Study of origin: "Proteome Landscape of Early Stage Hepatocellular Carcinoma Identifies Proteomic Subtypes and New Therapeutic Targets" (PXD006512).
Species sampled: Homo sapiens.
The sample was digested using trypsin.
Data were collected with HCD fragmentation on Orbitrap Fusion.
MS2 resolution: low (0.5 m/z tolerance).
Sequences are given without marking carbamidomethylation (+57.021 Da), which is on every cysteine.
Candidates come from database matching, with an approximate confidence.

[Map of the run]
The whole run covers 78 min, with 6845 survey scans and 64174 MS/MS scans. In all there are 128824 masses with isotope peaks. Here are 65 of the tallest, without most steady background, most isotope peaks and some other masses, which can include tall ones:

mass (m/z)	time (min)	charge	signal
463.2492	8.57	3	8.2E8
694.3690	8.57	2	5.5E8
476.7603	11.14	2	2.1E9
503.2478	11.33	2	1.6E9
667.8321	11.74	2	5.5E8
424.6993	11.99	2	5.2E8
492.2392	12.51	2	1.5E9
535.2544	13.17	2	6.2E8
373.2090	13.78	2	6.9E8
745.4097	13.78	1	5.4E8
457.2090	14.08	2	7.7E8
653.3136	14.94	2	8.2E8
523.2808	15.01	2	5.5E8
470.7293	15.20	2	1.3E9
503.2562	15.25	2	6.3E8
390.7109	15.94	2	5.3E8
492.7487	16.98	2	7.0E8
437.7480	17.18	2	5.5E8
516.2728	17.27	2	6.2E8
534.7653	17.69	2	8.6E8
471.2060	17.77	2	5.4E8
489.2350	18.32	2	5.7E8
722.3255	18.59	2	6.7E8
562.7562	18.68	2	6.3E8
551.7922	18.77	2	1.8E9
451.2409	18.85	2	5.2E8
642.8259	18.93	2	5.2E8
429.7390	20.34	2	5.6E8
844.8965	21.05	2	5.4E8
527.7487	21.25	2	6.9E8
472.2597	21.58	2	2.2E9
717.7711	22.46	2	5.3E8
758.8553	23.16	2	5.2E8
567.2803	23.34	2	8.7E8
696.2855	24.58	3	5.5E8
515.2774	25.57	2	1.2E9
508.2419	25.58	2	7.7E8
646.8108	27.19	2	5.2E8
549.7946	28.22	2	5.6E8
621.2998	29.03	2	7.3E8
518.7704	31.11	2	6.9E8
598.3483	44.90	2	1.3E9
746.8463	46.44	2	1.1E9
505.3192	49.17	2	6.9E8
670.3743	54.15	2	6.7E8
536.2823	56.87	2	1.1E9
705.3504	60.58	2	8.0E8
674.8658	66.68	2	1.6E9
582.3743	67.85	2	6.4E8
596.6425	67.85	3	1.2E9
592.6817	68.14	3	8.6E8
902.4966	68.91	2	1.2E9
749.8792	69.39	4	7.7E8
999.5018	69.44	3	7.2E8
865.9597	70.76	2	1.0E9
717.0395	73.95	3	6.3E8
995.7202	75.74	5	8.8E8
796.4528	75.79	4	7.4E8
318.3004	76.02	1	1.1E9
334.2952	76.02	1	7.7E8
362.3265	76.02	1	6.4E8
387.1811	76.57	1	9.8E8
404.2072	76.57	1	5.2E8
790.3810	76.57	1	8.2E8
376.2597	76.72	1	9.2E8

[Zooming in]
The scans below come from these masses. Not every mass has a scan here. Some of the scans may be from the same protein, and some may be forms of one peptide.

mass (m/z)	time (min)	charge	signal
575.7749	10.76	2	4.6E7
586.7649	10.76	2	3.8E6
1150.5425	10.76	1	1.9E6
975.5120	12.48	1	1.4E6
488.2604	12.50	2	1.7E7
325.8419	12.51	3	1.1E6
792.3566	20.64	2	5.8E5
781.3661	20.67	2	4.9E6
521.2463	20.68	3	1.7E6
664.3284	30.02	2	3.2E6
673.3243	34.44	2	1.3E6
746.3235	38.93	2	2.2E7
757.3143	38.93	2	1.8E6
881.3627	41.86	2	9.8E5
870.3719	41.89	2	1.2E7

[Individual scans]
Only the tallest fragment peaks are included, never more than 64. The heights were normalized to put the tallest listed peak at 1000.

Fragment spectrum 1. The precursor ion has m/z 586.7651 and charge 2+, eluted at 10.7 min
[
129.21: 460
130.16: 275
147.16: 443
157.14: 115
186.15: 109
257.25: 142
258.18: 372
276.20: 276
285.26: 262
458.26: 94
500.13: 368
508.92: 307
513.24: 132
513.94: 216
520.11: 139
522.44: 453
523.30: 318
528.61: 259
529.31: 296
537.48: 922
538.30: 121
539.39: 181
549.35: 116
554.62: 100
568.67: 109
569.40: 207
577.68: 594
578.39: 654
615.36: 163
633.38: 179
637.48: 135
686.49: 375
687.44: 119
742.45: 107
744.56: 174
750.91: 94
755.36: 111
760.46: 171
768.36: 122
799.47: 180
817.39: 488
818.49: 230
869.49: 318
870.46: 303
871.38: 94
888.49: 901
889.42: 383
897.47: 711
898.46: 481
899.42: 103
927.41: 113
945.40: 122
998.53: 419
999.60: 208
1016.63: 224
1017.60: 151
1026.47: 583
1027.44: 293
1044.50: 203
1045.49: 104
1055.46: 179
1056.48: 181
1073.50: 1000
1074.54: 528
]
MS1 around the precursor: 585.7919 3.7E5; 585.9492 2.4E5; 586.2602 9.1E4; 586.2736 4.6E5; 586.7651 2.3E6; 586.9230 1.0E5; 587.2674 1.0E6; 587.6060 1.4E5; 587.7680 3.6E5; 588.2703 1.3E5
Peaks accounted for: 147.16 y1 +K; 276.20 y2 +E; 615.36 y5 +STE[+21.9819]; 686.49 y6 +A; 817.39 y7 +M; 888.49 y8 +A; 1016.63 y9 +Q; 508.92 y9++; 1073.50 y10 +G; 537.48 y10++; 157.14 b2 +VG; 285.26 b3 +Q; 897.47 b9; 1026.47 b10 +E; 1055.46 y10-H2O; 1056.48 y10-NH3; 257.25 a3; 129.21 a2 or y1-H2O; 577.68 precursor-H2O++; 687.44 y6 isotope; 818.49 y7 isotope; 889.42 y8 isotope; 898.46 b9 isotope; 1017.60 y9 isotope; 1027.44 b10 isotope; 1074.54 y10 isotope
Possible peptides:
#1 VGQAMASTEEK with a sodium ion in place of a proton (+21.982 Da); the site is not settled: 90%

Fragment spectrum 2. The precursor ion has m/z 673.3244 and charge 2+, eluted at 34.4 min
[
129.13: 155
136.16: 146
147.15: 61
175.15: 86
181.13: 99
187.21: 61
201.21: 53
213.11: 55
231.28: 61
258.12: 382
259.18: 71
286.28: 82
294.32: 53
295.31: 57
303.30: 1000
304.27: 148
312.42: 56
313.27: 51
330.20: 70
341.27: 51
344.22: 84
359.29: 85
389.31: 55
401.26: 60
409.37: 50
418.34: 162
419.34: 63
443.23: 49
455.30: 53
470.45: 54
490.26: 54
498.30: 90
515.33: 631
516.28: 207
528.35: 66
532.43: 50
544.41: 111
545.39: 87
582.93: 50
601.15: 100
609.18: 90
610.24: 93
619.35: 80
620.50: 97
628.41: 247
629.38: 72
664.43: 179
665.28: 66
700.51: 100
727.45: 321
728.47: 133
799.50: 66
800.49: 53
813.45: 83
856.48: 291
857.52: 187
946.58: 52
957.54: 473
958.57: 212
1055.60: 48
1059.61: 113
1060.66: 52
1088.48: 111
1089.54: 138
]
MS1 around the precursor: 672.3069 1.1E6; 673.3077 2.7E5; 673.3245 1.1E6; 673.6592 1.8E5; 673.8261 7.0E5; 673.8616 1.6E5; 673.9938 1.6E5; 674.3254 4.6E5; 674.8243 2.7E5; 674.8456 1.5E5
Peaks accounted for: 175.15 y1 +R; 303.30 y2 +Q; 418.34 y3 +N[+0.9840]; 515.33 y4 +P; 628.41 y5 +L; 727.45 y6 +V; 856.48 y7 +E; 957.54 y8 +T; 1088.48 y9 +M; 129.13 b2 +AG; 258.12 b3 +E; 389.31 b4 +M; 490.26 b5 +T; 619.35 b6 +E; 286.28 y2-NH3; 401.26 y3-NH3; 498.30 y4-NH3; 813.45 b8-H2O; 664.43 precursor-H2O++; 419.34 y3 isotope; 516.28 y4 isotope; 629.38 y5 isotope; 728.47 y6 isotope; 857.52 y7 isotope; 958.57 y8 isotope
Possible peptides:
#1 AGEMTEVLPN[+0.9840]QR: 95%
#2 AGEMTEVLPNQ[+0.9840]R: 5%

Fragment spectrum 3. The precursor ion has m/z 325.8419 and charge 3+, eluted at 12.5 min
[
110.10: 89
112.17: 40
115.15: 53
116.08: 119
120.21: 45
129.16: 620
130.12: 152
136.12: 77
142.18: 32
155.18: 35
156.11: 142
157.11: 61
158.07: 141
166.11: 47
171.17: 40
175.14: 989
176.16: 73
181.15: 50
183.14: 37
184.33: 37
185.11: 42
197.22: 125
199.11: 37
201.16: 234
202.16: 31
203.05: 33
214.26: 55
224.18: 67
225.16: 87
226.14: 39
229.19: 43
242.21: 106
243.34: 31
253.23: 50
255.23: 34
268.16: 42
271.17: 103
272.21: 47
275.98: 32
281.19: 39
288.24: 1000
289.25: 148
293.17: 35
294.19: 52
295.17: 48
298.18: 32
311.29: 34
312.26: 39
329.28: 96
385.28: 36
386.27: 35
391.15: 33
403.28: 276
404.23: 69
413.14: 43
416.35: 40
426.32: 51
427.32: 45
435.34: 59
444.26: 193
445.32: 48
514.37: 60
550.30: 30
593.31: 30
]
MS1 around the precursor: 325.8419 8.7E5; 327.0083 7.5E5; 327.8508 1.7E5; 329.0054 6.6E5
Peaks accounted for: 175.14 y1 +R; 288.24 y2 +I; 403.28 y3 +D; 242.21 b2 +KL; 329.28 b3 +S; 444.26 b4 +D; 158.07 y1-NH3; 271.17 y2-NH3; 385.28 y3-H2O; 224.18 b2-H2O; 225.16 b2-NH3; 312.26 b3-NH3; 404.23 y3 isotope; 445.32 b4 isotope
Possible peptides:
#1 KLSDEDIR: 99%

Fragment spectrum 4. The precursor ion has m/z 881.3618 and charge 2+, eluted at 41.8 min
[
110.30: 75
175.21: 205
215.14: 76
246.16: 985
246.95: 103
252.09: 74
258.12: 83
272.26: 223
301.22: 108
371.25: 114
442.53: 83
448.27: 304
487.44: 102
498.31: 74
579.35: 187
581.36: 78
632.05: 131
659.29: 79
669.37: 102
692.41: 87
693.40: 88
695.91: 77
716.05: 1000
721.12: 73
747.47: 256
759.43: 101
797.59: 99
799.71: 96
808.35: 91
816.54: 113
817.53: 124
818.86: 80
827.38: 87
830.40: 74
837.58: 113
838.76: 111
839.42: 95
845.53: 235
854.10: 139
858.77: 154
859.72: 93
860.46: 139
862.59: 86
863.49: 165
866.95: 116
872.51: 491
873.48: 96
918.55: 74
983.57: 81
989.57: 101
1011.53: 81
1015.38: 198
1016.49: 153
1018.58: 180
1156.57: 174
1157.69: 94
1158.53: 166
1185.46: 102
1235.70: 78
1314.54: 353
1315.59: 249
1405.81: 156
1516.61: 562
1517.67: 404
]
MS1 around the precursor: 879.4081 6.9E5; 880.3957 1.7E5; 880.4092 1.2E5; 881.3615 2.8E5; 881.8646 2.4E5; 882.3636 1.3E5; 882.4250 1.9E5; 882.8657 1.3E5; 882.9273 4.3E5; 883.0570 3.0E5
Peaks accounted for: -
Possible peptides: none found

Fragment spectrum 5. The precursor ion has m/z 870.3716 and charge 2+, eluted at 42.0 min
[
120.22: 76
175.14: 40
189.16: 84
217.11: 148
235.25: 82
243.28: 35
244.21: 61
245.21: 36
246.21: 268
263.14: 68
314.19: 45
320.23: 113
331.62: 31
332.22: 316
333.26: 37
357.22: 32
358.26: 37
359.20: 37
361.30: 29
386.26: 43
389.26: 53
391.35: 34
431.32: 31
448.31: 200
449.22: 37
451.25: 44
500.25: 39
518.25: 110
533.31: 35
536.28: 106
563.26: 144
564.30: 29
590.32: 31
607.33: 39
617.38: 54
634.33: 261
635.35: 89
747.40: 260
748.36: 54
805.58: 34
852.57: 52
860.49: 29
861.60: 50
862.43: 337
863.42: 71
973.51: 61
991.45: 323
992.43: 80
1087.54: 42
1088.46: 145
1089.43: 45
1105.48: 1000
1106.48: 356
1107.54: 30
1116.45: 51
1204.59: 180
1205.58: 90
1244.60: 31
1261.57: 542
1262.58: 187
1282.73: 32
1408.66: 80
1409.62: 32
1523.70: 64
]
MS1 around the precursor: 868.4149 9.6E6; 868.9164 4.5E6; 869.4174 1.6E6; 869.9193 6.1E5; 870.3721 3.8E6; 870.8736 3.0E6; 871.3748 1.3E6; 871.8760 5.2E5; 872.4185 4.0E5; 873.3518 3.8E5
Peaks accounted for: 175.14 y1 +R; 246.21 y2 +A; 361.30 y3 +D; 448.31 y4 +S; 563.26 y5 +D; 634.33 y6 +A; 747.40 y7 +L; 862.43 y8 +D; 991.45 y9 +E; 1105.48 y10 +N; 1204.59 y11 +V; 1261.57 y12 +G; 1408.66 y13 +F; 1523.70 y14 +D; 217.11 b2 +SE; 332.22 b3 +D; 536.28 b5 +FG; 635.35 b6 +V; 431.32 y4-NH3; 973.51 y9-H2O; 1087.54 y10-H2O; 1244.60 y12-NH3; 314.19 b3-H2O; 518.25 b5-H2O; 860.49 b8-H2O; 189.16 a2; 451.25 a4; 607.33 a6; 1088.46 b10-H2O or y10-NH3; 861.60 precursor-H2O++; 120.22 immonium F; 449.22 y4 isotope; 564.30 y5 isotope; 748.36 y7 isotope; 863.42 y8 isotope; 992.43 y9 isotope; 1205.58 y11 isotope; 1262.58 y12 isotope; 1409.62 y13 isotope
Possible peptides:
#1 SEDFGVNEDLADSDAR: 99%

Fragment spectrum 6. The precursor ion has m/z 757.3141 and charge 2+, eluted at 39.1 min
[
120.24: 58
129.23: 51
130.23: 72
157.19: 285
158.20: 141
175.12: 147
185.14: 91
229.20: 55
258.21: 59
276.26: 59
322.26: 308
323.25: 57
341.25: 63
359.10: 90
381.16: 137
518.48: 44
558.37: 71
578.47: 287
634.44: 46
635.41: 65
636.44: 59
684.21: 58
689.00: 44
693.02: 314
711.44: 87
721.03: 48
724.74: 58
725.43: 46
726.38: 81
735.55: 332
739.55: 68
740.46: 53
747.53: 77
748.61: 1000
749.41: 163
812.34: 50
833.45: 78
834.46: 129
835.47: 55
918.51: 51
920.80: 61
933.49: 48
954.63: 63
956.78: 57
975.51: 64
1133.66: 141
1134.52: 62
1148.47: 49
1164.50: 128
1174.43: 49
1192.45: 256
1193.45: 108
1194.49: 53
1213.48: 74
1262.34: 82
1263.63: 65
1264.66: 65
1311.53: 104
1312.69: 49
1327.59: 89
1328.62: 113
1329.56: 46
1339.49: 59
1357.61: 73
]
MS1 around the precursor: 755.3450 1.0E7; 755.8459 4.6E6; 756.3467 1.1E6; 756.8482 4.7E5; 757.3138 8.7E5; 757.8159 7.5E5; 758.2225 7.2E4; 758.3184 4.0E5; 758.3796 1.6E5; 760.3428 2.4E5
Peaks accounted for: -
Possible peptides: none found

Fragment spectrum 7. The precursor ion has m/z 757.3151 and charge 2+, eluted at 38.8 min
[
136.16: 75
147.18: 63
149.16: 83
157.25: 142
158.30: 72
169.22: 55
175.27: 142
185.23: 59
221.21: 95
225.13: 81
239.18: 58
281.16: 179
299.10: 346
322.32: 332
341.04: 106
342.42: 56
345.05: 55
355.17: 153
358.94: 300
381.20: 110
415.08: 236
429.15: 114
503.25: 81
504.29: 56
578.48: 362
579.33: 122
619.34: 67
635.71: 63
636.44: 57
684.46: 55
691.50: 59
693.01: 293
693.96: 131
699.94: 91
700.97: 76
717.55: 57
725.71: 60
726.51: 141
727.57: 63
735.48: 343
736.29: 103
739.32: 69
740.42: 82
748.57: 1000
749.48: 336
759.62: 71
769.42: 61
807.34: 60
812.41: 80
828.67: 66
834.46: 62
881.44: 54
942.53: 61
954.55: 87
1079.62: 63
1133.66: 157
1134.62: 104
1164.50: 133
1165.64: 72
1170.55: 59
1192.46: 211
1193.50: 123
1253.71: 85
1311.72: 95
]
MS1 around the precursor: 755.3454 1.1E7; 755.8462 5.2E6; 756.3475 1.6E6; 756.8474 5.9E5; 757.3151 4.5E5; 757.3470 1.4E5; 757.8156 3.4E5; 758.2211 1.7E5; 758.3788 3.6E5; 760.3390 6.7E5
Peaks accounted for: -
Possible peptides: no peptide assigned

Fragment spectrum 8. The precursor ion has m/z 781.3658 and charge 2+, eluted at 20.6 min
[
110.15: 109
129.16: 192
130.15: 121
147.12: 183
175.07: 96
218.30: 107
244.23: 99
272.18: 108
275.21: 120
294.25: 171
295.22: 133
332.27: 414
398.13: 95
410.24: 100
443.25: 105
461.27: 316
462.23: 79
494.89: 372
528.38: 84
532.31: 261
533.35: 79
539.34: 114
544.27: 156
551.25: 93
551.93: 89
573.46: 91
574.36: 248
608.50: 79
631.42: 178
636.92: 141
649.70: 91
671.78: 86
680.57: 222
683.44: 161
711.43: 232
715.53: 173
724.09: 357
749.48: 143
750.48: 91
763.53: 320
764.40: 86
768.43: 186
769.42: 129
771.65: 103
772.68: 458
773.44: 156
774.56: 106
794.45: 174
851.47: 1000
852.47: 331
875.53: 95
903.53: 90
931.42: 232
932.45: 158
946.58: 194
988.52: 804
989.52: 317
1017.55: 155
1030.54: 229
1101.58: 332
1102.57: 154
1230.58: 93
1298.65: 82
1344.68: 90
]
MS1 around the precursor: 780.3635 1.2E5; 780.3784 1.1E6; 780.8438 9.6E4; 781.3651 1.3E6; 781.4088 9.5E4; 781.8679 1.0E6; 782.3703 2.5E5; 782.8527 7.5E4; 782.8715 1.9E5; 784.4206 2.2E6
Peaks accounted for: 147.12 y1 +K; 218.30 y2 +A; 275.21 y3 +G; 332.27 y4 +G; 532.31 y6 +AE; 631.42 y7 +V; 794.45 y8 +Y; 851.47 y9 +G; 988.52 y10 +H; 494.89 y10++; 1101.58 y11 +L; 608.50 y12++ +N; 636.92 y13++ +G; 680.57 y14++ +S; 724.09 y15++ +S; 574.36 b6; 711.43 b7 +H; 768.43 b8 +G; 931.42 b9 +Y; 1030.54 b10 +V; 1230.58 b12 +AE; 1344.68 b14 +GG; 129.16 y1-H2O; 272.18 b3-H2O; 175.07 a2; 683.44 a7; 443.25 b5-H2O or y5-H2O; 461.27 y5 or b5; 551.25 y11++ or b11++; 772.68 precursor-H2O++; 110.15 immonium H; 533.35 y6 isotope; 852.47 y9 isotope; 932.45 b9 isotope; 989.52 y10 isotope; 1102.57 y11 isotope
Possible peptides:
#1 DSSGNLHGYVAEGGAK: 99%

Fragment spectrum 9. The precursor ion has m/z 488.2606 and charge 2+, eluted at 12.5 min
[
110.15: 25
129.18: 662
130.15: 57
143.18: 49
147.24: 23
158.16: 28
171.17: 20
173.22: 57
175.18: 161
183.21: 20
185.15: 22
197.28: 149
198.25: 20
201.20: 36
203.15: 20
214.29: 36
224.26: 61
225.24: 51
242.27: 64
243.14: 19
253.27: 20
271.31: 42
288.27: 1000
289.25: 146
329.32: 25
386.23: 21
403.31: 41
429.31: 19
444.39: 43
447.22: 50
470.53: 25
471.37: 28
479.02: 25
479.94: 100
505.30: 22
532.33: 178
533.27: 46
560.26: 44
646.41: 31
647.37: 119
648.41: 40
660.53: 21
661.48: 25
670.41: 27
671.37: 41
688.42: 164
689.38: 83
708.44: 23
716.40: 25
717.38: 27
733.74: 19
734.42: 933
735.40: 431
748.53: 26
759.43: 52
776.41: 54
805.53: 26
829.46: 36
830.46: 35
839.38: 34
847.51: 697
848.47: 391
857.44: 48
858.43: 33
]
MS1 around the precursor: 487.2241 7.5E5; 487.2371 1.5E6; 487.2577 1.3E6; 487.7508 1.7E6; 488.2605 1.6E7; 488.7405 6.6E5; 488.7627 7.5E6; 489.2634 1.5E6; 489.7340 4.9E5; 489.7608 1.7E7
Same neutral mass as scan 3, at another charge and at about the same time. Recurring here: that scan's b2, b3, b4, y1, y2 and y3.
Peaks accounted for: 175.18 y1 +R; 288.27 y2 +I; 403.31 y3 +D; 532.33 y4 +E; 647.37 y5 +D; 734.42 y6 +S; 847.51 y7 +L; 242.27 b2 +KL; 329.32 b3 +S; 444.39 b4 +D; 688.42 b6 +ED; 158.16 y1-NH3; 271.31 y2-NH3; 386.23 y3-NH3; 716.40 y6-H2O; 717.38 y6-NH3; 829.46 y7-H2O; 224.26 b2-H2O; 670.41 b6-H2O; 671.37 b6-NH3; 214.29 a2; 533.27 y4 isotope; 648.41 y5 isotope; 689.38 b6 isotope; 735.40 y6 isotope; 848.47 y7 isotope
Possible peptides:
#1 KLSDEDIR: 99%

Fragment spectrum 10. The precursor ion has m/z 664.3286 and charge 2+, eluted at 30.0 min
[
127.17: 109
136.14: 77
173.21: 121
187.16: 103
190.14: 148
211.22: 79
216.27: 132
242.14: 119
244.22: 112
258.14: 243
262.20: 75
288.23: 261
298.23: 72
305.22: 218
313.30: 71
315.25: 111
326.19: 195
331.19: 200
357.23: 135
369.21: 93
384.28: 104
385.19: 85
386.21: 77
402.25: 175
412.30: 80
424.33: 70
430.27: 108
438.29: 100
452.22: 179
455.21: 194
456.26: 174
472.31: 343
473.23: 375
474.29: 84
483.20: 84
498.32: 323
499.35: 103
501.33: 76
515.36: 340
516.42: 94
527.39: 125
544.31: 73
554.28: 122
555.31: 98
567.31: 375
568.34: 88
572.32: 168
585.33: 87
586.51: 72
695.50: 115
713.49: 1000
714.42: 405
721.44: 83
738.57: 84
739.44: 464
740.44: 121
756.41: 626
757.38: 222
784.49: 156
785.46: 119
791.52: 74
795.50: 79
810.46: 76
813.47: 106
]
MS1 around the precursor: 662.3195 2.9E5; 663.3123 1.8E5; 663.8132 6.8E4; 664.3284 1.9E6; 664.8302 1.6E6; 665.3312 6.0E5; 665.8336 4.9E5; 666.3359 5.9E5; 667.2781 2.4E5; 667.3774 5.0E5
Peaks accounted for: 473.23 y4; 756.41 y7 +PEG; 258.14 b2 +EK; 501.33 b4 +EN; 572.32 b5 +A; 810.46 y8-NH3; 369.21 b3-H2O; 483.20 b4-H2O; 554.28 b5-H2O; 544.31 a5; 474.29 y4 isotope; 757.38 y7 isotope
Possible peptides:
#1 EKENAPEGPTQK: 90%

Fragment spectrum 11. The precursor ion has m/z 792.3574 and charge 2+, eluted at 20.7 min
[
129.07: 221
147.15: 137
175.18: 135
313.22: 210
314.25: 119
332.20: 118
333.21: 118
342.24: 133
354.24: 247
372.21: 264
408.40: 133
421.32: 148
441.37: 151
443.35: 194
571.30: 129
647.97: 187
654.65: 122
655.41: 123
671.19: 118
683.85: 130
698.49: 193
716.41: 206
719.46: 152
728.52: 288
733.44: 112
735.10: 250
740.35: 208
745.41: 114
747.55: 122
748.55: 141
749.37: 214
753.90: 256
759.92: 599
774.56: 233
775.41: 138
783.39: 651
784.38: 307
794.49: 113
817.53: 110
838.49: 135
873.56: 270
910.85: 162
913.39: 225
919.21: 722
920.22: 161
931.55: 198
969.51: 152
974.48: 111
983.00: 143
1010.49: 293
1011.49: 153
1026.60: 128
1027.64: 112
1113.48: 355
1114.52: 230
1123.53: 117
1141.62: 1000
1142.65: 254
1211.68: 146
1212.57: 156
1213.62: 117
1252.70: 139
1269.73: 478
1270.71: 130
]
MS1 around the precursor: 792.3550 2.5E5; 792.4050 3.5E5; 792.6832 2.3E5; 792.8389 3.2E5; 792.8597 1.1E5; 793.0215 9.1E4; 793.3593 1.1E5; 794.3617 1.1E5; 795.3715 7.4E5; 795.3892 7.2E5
Compared with scan 8, this peptide measures about 21.98 Da heavier. Shared peaks include scan 8's b9, y1 and y4. Shifted by that mass, divided by the ion's charge: that scan's b12 to 1252.70, y9 to 873.56, y10 to 1010.49, y11 to 1123.53, y13++ to 647.97.
Peaks accounted for: 147.15 y1 +K; 332.20 y4 +GGA; 873.56 y9; 1010.49 y10 +H; 1123.53 y11 +L; 647.97 y13++ +GN; 735.10 y15++ +SS; 931.55 b9; 1252.70 b12 +VAE[+21.9819]; 443.35 b5-H2O; 913.39 b9-H2O; 175.18 a2; 783.39 precursor-H2O++; 1011.49 y10 isotope
Possible peptides:
#1 DSSGNLHGYVAEGGAK with a sodium ion in place of a proton (+21.982 Da); the site is not settled: 90%

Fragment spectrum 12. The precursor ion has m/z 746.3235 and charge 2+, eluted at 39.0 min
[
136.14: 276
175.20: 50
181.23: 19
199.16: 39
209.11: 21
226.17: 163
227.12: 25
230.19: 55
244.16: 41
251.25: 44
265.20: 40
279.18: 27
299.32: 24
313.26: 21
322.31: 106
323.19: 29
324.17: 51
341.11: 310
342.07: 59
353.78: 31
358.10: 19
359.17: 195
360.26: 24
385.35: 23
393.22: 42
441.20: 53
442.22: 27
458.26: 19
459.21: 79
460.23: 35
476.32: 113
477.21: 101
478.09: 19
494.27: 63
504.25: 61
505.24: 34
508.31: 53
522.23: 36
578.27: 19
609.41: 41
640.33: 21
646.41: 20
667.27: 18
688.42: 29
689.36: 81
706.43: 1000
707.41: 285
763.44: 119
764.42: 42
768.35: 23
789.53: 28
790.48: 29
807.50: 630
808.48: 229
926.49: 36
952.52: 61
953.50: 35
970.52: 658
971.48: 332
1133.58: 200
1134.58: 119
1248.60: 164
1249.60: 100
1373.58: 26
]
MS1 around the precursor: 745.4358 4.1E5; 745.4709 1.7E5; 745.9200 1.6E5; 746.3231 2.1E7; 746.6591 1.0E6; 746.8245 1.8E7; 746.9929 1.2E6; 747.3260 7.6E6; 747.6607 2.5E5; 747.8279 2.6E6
Peaks accounted for: 175.20 y1 +R; 322.31 y2 +F; 508.31 y4 +GE; 609.41 y5 +T; 706.43 y6 +P; 353.78 y6++; 807.50 y7 +T; 970.52 y8 +Y; 1133.58 y9 +Y; 1248.60 y10 +D; 244.16 b2 +EN; 359.17 b3 +D; 522.23 b4 +Y; 688.42 y6-H2O; 689.36 y6-NH3; 789.53 y7-H2O; 790.48 y7-NH3; 952.52 y8-H2O; 226.17 b2-H2O; 341.11 b3-H2O; 504.25 b4-H2O; 667.27 b5-H2O; 768.35 b6-H2O; 494.27 a4; 136.14 immonium Y; 360.26 b3 isotope; 707.41 y6 isotope; 808.48 y7 isotope; 971.48 y8 isotope; 1134.58 y9 isotope; 1249.60 y10 isotope
Possible peptides:
#1 ENDYYTPTGEFR: 99%

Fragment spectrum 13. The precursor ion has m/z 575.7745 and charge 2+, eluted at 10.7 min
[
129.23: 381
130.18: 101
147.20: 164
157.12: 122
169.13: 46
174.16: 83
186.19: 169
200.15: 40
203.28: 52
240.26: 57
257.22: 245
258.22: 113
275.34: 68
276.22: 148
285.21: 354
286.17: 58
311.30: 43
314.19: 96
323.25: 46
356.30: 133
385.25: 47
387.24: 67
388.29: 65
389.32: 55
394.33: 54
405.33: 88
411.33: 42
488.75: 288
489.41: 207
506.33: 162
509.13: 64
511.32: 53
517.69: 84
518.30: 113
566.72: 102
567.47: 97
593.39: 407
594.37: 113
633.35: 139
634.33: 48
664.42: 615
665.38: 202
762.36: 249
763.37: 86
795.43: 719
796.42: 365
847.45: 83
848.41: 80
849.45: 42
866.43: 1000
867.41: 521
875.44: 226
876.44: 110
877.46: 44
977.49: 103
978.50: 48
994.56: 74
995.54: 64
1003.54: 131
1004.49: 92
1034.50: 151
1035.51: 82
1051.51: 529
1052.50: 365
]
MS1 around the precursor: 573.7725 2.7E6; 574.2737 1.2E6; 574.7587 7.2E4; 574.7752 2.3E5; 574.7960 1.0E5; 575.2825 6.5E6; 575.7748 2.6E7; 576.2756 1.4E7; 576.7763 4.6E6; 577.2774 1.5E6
Against scan 1, the neutral mass is about 21.98 Da lighter. Recurring here: that scan's b2, b3, y1 and y2. Moved by the same mass: scan 1's b9 to 875.44, y5 to 593.39, y6 to 664.42, y7 to 795.43, y8 to 866.43.
Peaks accounted for: 147.20 y1 +K; 276.22 y2 +E; 405.33 y3 +E; 506.33 y4 +T; 593.39 y5 +S; 664.42 y6 +A; 795.43 y7 +M; 866.43 y8 +A; 994.56 y9 +Q; 1051.51 y10 +G; 157.12 b2 +VG; 285.21 b3 +Q; 356.30 b4 +A; 875.44 b9; 387.24 y3-H2O; 977.49 y9-NH3; 1034.50 y10-NH3; 129.23 a2; 257.22 a3; 847.45 a9; 566.72 precursor-H2O++; 594.37 y5 isotope; 665.38 y6 isotope; 796.42 y7 isotope; 867.41 y8 isotope; 876.44 b9 isotope; 978.50 y9-NH3 isotope; 1035.51 y10-NH3 isotope; 1052.50 y10 isotope
Possible peptides:
#1 VGQAMASTEEK: 99%

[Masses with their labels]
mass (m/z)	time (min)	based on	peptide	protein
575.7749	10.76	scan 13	VGQAMASTEEK	STT3A
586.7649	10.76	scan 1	VGQAMASTEEK plus a sodium ion in place of a proton (+21.982 Da), site not determined	STT3A
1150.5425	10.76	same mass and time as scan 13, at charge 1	VGQAMASTEEK	STT3A
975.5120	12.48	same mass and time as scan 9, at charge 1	KLSDEDIR	CYP4F2 (or a close relative)
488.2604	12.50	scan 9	KLSDEDIR	CYP4F2 (or a close relative)
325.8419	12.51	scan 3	KLSDEDIR	CYP4F2 (or a close relative)
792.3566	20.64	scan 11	DSSGNLHGYVAEGGAK plus a sodium ion in place of a proton (+21.982 Da), site not determined	ALDH16A1
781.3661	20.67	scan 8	DSSGNLHGYVAEGGAK	ALDH16A1
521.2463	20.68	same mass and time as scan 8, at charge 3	DSSGNLHGYVAEGGAK	ALDH16A1
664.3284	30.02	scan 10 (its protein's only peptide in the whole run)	EKENAPEGPTQK	SPAG16 (rests on one peptide)
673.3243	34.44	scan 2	AGEMTEVLPN[+0.9840]QR (site uncertain)	SEC14L2
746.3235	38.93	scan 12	ENDYYTPTGEFR	STT3A
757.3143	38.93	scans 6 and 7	unlabelled	-
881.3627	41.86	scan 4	unlabelled	-
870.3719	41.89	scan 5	SEDFGVNEDLADSDAR	ANXA1

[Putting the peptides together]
- Scans 1, 12 and 13: 2 peptides of Dolichyl-diphosphooligosaccharide--protein glycosyltransferase subunit STT3A (STT3A, P46977). These scans cover residues 555-565 and 614-625 of its 705 residues.